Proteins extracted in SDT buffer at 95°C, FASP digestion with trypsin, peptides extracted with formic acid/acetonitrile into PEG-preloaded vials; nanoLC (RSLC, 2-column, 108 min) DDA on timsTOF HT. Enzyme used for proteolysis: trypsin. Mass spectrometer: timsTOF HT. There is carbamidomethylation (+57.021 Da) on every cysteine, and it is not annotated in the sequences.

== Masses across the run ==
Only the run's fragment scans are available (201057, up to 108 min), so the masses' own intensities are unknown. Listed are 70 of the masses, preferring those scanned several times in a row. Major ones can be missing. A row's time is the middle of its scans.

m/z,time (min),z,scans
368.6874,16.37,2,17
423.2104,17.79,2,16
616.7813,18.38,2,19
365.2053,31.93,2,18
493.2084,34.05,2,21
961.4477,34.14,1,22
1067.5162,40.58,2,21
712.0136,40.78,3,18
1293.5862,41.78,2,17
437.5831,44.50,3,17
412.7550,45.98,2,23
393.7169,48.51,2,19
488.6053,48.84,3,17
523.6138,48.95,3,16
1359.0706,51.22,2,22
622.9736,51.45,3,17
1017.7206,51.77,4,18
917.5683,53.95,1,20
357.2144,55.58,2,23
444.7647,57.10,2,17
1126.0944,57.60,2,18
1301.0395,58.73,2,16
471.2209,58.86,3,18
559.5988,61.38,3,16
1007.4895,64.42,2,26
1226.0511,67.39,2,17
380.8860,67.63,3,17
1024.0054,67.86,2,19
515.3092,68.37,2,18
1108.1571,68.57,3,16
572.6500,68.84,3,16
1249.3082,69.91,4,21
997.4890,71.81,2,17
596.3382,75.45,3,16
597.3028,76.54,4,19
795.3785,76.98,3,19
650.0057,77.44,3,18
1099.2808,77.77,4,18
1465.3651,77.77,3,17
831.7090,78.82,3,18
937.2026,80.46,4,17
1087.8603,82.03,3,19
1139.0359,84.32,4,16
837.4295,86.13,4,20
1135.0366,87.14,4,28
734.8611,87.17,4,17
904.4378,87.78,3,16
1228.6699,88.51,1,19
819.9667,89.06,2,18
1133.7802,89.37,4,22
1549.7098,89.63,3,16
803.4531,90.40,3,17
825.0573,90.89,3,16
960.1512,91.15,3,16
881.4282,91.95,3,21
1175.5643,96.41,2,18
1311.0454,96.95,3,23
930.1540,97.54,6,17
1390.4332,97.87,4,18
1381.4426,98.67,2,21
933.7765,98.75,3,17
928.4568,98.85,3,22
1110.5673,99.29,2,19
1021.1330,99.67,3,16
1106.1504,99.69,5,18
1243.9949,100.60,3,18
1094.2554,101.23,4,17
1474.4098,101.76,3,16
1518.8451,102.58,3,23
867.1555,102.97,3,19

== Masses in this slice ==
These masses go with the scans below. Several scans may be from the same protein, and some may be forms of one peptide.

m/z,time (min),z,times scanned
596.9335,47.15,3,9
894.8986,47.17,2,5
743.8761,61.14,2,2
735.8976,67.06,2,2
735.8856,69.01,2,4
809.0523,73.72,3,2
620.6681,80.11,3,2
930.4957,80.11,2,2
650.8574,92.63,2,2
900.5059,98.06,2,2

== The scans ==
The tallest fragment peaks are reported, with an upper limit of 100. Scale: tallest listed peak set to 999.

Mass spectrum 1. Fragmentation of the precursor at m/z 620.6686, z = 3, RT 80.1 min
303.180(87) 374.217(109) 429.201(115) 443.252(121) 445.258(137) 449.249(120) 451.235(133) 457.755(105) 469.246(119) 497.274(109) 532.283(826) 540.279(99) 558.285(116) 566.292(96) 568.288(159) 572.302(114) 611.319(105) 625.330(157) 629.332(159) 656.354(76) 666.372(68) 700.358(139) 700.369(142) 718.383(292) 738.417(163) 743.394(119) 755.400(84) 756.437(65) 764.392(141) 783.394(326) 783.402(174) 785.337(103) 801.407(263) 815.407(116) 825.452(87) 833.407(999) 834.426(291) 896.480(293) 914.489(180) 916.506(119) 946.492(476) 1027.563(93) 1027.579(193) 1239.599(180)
Annotated peaks: 303.180 (y2), 374.217 (y3), 445.258 (y4), 532.283 (y5), 718.383 (y7), 833.407 (y8), 946.492 (y9), 558.285 (b7), 629.332 (b8), 700.358 (b9), 801.407 (b10), 914.489 (b11), 1027.579 (b12), 700.369 (y7-H2O), 815.407 (y8-H2O), 572.302 (y11-NH3 2+), 469.246 (b6-H2O), 540.279 (b7-H2O), 611.319 (b8-H2O), 783.402 (b10-H2O), 896.480 (b11-H2O), 443.252 (int. TLLD)
Sequence: ASLGASAAATLLDVSSAAQR, secure

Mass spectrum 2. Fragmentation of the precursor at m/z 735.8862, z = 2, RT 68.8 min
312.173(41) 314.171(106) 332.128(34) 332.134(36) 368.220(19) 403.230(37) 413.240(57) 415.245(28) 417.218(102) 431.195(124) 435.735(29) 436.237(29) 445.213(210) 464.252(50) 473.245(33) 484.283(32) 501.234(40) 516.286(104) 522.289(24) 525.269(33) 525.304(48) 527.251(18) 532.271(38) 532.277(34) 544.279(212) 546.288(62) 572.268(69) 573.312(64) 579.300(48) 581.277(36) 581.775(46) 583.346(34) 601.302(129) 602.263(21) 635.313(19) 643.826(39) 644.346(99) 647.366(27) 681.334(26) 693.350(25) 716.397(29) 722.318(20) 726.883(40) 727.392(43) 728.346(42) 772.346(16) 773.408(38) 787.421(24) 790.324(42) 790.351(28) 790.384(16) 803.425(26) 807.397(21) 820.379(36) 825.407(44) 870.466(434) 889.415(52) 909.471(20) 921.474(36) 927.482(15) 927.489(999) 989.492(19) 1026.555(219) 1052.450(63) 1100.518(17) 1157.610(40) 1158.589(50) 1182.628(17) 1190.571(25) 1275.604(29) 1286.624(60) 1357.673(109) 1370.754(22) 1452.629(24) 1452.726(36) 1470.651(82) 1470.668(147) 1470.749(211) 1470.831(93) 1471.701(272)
Annotated peaks: 403.230 (y3), 532.271 (y4), 716.397 (y6), 773.408 (y7), 870.466 (y8), 435.735 (y8 2+), 927.489 (y9), 464.252 (y9 2+), 1026.555 (y10), 1157.610 (y11), 579.300 (y11 2+), 1286.624 (y12), 643.826 (y12 2+), 1357.673 (y13), 314.171 (b3), 445.213 (b4), 544.279 (b5), 601.302 (b6), 909.471 (y9-H2O), 635.313 (y12-NH3 2+), 921.474 (b10-H2O), 417.218 (a4), 516.286 (a5), 726.883 (parent-H2O 2+), 332.128 (int. AEM), 431.195 (int. AEMV), 436.237 (y8 2+ 13C)
Sequence: LAEMVGPGALEIDR, secure

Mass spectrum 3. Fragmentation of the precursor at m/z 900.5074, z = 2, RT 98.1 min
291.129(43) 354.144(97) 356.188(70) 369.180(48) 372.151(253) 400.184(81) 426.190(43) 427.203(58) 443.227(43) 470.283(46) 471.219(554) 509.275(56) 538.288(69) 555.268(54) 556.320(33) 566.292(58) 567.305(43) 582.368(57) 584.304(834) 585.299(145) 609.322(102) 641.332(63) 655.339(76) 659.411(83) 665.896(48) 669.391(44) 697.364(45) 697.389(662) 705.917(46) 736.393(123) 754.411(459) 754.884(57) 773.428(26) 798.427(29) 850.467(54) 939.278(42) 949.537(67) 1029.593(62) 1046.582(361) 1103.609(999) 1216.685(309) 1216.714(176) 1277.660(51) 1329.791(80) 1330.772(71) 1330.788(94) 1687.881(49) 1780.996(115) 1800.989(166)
Annotated peaks: 538.288 (y4), 609.322 (y5), 850.467 (y7), 949.537 (y8), 1046.582 (y9), 1103.609 (y10), 1216.685 (y11), 1329.791 (y12), 372.151 (b5), 471.219 (b6), 584.304 (b7), 697.389 (b8), 754.411 (b9), 705.917 (y13-H2O 2+), 354.144 (b5-H2O), 566.292 (b7-H2O), 736.393 (b9-H2O), 443.227 (a6), 669.391 (a8), 1330.788 (y12 13C)
Sequence: DGGAAVLLGPVQLADYLK, secure

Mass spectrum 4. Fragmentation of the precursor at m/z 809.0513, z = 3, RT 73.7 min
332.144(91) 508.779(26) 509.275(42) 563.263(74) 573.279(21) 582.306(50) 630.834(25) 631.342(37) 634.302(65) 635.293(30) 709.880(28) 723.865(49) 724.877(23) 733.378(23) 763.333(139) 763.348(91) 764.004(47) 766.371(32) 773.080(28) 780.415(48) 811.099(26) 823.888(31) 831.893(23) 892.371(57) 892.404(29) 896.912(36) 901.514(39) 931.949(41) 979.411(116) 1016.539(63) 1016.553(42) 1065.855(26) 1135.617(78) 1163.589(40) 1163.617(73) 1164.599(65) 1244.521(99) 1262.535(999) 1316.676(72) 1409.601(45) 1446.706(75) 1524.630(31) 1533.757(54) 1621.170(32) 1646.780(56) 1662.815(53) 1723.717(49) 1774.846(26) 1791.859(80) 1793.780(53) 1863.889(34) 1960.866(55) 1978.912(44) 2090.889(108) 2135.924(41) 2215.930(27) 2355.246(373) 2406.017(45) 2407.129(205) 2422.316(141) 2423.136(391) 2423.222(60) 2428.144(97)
Annotated peaks: 563.263 (y4), 634.302 (y5), 763.333 (y6), 892.371 (y7), 979.411 (y8), 1262.535 (y11), 1409.601 (y12), 1524.630 (y13), 1960.866 (y17), 901.514 (b8), 1016.539 (b9), 508.779 (b9 2+), 1163.617 (b10), 582.306 (b10 2+), 630.834 (b11 2+), 1446.706 (b13), 723.865 (b13 2+), 1533.757 (b14), 1662.815 (b15), 831.893 (b15 2+), 1791.859 (b16), 931.949 (b17 2+), 1244.521 (y11-H2O), 1135.617 (a10)
Sequence: LTIHPPLEDFPGESEEADCLR, secure

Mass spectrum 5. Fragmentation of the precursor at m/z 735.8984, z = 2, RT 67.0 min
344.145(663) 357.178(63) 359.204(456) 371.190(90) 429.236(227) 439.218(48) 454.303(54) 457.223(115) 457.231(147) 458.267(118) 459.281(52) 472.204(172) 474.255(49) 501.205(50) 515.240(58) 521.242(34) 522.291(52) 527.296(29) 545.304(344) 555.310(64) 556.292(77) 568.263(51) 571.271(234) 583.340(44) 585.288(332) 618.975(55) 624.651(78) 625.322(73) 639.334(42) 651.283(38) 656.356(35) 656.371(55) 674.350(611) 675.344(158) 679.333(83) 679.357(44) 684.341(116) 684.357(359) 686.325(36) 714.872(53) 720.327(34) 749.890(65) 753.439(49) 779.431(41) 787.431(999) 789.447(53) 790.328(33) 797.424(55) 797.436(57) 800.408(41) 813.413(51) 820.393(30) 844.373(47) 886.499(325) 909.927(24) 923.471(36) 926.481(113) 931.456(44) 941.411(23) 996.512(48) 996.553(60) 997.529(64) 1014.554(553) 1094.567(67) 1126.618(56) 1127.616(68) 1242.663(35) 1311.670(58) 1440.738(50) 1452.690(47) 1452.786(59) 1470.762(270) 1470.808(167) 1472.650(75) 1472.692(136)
Annotated peaks: 359.204 (y3), 458.267 (y4), 545.304 (y5), 674.350 (y6), 787.431 (y7), 886.499 (y8), 1014.554 (y9), 1242.663 (y11), 679.357 (y12 2+), 344.145 (b3), 457.231 (b4), 585.288 (b5), 684.357 (b6), 797.436 (b7), 926.481 (b8), 527.296 (y5-H2O), 996.553 (y9-H2O), 997.529 (y9-NH3), 555.310 (y10-H2O 2+), 439.218 (b4-H2O), 568.263 (b5-NH3), 779.431 (b7-H2O), 1094.567 (b10-H2O), 429.236 (a4), 357.178 (int. DIQ), 371.190 (int. SVPS), 454.303 (int. IQVL), 472.204 (int. DDIQ)
Sequence: IDDIQVLESVPSR, secure

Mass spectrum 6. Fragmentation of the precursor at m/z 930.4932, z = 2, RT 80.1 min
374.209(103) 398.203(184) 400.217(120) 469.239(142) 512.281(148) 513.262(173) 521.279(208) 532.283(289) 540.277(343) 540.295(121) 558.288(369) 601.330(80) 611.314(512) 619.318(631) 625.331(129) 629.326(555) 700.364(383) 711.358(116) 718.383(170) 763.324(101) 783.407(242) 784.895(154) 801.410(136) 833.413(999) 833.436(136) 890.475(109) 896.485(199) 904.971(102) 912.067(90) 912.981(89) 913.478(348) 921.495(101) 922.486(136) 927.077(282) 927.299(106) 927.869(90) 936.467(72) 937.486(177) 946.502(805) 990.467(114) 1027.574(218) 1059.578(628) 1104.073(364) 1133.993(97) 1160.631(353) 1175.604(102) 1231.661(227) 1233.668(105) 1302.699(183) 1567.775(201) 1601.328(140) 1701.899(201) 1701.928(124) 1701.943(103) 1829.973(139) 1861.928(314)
The same neutral mass as scan 1, in a different charge state and at about the same time. The peaks in common include scan 1's b9, b10, b12, y3, y5, y7, y8 and y9.
Annotated peaks: 374.209 (y3), 532.283 (y5), 619.318 (y6), 718.383 (y7), 833.413 (y8), 946.502 (y9), 1059.578 (y10), 1160.631 (y11), 1231.661 (y12), 1302.699 (y13), 1701.899 (y18), 400.217 (b5), 558.288 (b7), 629.326 (b8), 700.364 (b9), 801.410 (b10), 1027.574 (b12), 521.279 (y10-H2O 2+), 469.239 (b6-H2O), 540.277 (b7-H2O), 611.314 (b8-H2O), 783.407 (b10-H2O), 896.485 (b11-H2O), 601.330 (a8), 921.495 (parent-H2O 2+)
Sequence: ASLGASAAATLLDVSSAAQR, secure

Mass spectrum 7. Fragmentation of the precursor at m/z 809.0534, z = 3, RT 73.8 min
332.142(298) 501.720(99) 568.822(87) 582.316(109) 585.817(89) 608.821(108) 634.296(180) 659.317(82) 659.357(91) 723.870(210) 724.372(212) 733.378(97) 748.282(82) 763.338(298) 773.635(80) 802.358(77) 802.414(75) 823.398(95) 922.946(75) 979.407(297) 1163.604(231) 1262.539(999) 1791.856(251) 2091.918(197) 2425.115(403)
Same precursor as scan 4 and at about the same time. Shared peaks include that scan's b10, b10 2+, b13 2+, b16, y5, y6, y8 and y11.
Annotated peaks: 634.296 (y5), 763.338 (y6), 979.407 (y8), 1262.539 (y11), 1163.604 (b10), 582.316 (b10 2+), 659.357 (b12 2+), 723.870 (b13 2+), 1791.856 (b16), 922.946 (b17-H2O 2+), 724.372 (b13 2+ 13C)
Sequence: LTIHPPLEDFPGESEEADCLR, probable

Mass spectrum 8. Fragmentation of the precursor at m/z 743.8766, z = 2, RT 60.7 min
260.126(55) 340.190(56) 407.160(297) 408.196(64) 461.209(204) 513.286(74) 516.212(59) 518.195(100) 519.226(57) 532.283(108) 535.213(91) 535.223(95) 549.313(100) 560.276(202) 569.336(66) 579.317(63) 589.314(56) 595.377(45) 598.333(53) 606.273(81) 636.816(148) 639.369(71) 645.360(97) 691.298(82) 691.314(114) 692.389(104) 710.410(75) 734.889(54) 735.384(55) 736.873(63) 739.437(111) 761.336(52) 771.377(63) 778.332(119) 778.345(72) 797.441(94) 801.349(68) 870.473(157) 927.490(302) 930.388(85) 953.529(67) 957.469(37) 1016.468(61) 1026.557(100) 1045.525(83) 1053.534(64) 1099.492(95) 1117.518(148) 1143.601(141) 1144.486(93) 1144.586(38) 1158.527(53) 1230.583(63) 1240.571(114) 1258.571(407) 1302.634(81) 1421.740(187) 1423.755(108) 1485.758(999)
Compared with scan 2, the neutral mass is about 15.98 Da heavier. Recurring here: scan 2's y4, y8, y9 and y10. Moved by the same mass: that scan's y12 to 1302.634.
Annotated peaks: 532.283 (y4), 645.360 (y5), 870.473 (y8), 927.490 (y9), 1026.557 (y10), 1302.634 (y12), 461.209 (b4), 560.276 (b5), 771.377 (b8), 734.889 (parent-H2O 2+)
Sequence: LAEM(ox)VGPGALEIDR, probable

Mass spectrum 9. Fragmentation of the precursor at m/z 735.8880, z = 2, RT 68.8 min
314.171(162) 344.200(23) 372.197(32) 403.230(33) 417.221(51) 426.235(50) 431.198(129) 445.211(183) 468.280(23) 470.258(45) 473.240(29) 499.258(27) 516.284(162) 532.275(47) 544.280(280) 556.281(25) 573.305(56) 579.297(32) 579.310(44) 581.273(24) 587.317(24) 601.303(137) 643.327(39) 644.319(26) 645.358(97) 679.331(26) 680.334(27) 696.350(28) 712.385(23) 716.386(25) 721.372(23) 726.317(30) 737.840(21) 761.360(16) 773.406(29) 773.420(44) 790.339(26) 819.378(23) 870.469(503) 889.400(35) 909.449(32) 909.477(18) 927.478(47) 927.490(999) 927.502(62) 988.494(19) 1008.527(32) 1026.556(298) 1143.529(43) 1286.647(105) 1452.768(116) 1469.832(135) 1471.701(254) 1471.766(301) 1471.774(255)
Same precursor as scan 2 and at about the same time. The peaks in common include that scan's y4, y6, y7, y8, y9, y10, y11 2+ and y12.
Annotated peaks: 403.230 (y3), 532.275 (y4), 645.358 (y5), 716.386 (y6), 773.420 (y7), 870.469 (y8), 927.490 (y9), 1026.556 (y10), 579.297 (y11 2+), 1286.647 (y12), 314.171 (b3), 445.211 (b4), 544.280 (b5), 601.303 (b6), 909.477 (y9-H2O), 516.284 (a5), 573.305 (a6), 431.198 (int. AEMV)
Sequence: LAEMVGPGALEIDR, secure

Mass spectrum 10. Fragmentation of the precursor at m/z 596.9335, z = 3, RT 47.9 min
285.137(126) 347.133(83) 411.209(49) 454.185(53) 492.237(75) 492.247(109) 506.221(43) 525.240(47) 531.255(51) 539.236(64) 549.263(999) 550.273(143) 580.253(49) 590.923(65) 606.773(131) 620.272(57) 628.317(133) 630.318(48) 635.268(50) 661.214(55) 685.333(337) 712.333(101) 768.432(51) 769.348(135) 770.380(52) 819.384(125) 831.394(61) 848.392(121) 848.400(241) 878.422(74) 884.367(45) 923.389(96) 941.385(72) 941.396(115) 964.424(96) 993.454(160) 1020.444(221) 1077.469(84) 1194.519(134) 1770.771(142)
Annotated peaks: 492.237 (y4), 549.263 (y5), 712.333 (y6), 769.348 (y7), 884.367 (y8), 941.396 (y9), 285.137 (b2), 628.317 (b5), 685.333 (b6), 848.392 (b7), 1020.444 (b9), 1077.469 (b10), 539.236 (b10 2+), 531.255 (y5-H2O), 923.389 (y9-H2O), 590.923 (parent-H2O 3+)
Sequence: FHTELGYGDGYGSTER, secure

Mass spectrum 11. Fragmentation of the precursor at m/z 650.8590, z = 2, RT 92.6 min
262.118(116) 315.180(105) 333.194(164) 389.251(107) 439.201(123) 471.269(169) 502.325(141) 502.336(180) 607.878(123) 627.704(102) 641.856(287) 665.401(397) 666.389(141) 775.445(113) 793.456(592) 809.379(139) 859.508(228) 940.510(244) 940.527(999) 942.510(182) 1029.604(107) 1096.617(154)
Annotated peaks: 389.251 (y3), 502.336 (y4), 665.401 (y5), 793.456 (y6), 940.527 (y7), 1096.617 (y9), 262.118 (b3), 775.445 (y6-H2O), 641.856 (parent-H2O 2+), 439.201 (int. FQY)
Sequence: GFGVFQYLTLR, secure

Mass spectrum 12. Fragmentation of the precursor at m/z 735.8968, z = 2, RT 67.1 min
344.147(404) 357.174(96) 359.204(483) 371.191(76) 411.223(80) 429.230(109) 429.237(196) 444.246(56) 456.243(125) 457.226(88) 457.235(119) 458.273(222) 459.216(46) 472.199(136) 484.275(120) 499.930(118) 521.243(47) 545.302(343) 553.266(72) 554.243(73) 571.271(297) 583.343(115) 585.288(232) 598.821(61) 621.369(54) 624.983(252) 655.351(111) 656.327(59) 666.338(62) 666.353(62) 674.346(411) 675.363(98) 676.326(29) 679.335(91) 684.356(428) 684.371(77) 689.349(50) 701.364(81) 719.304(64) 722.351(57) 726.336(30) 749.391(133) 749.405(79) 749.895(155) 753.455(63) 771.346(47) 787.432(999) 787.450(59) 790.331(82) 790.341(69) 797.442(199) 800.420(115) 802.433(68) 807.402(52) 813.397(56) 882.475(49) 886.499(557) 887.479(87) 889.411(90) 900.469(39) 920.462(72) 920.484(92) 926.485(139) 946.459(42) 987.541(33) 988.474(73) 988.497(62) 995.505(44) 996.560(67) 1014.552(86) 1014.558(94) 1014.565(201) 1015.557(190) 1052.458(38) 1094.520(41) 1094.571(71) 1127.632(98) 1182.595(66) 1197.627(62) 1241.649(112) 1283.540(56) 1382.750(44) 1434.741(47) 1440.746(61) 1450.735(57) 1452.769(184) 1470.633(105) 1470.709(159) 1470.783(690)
Same precursor as scan 5 and at about the same time. The peaks in common include that scan's b8, y3, y4, y5, y6, y7, y8 and y9.
Annotated peaks: 359.204 (y3), 458.273 (y4), 545.302 (y5), 674.346 (y6), 787.432 (y7), 886.499 (y8), 1014.558 (y9), 1127.632 (y10), 344.147 (b3), 457.226 (b4), 585.288 (b5), 684.356 (b6), 797.442 (b7), 926.485 (b8), 666.353 (b6-H2O), 995.505 (b9-H2O), 1094.571 (b10-H2O), 429.237 (a4), 1470.783 (parent), 357.174 (int. DIQ), 371.191 (int. SVPS), 456.243 (int. DIQV)
Sequence: IDDIQVLESVPSR, secure

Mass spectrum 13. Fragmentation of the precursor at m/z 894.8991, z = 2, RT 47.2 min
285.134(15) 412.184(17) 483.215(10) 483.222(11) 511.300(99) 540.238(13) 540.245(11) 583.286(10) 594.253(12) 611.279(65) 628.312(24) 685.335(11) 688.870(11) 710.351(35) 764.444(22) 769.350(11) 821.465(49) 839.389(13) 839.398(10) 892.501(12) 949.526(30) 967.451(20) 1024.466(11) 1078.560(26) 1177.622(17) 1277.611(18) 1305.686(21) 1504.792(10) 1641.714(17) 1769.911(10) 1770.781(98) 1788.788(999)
Same neutral mass as scan 10, at another charge. Shared peaks include that scan's b2, b5, b6 and y7.
Annotated peaks: 769.350 (y7), 1641.714 (y15), 285.134 (b2), 628.312 (b5), 685.335 (b6), 1788.788 (parent)
Sequence: FHTELGYGDGYGSTER, probable

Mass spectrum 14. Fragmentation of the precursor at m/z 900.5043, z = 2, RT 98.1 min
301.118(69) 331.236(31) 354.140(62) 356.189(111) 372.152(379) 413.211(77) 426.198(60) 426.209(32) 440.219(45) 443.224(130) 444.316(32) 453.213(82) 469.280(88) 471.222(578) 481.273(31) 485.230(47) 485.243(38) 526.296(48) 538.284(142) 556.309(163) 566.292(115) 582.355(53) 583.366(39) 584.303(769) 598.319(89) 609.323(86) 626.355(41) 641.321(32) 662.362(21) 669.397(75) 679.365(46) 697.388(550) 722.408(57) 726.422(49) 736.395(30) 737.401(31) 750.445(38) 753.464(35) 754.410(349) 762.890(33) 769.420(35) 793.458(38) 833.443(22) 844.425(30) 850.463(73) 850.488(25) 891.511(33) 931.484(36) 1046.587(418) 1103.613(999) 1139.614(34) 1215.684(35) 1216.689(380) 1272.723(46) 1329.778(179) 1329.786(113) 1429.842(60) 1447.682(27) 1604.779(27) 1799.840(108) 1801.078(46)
Same precursor as scan 3 and at about the same time. Recurring here: that scan's b9, y4, y5, y7, y9, y10, y11 and y12.
Annotated peaks: 538.284 (y4), 609.323 (y5), 722.408 (y6), 850.463 (y7), 1046.587 (y9), 1103.613 (y10), 1216.689 (y11), 1329.778 (y12), 750.445 (y14 2+), 301.118 (b4), 372.152 (b5), 471.222 (b6), 584.303 (b7), 697.388 (b8), 754.410 (b9), 354.140 (b5-H2O), 453.213 (b6-H2O), 566.292 (b7-H2O), 736.395 (b9-H2O), 833.443 (b10-H2O), 443.224 (a6), 556.309 (a7), 669.397 (a8)
Sequence: DGGAAVLLGPVQLADYLK, secure

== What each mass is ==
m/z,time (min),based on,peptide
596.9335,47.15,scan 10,FHTELGYGDGYGSTER
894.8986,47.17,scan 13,FHTELGYGDGYGSTER
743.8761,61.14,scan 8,LAEM(ox)VGPGALEIDR
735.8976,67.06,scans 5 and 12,IDDIQVLESVPSR
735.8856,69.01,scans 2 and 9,LAEMVGPGALEIDR
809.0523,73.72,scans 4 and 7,LTIHPPLEDFPGESEEADCLR
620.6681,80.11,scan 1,ASLGASAAATLLDVSSAAQR
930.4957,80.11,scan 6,ASLGASAAATLLDVSSAAQR
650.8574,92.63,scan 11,GFGVFQYLTLR
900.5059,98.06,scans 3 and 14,DGGAAVLLGPVQLADYLK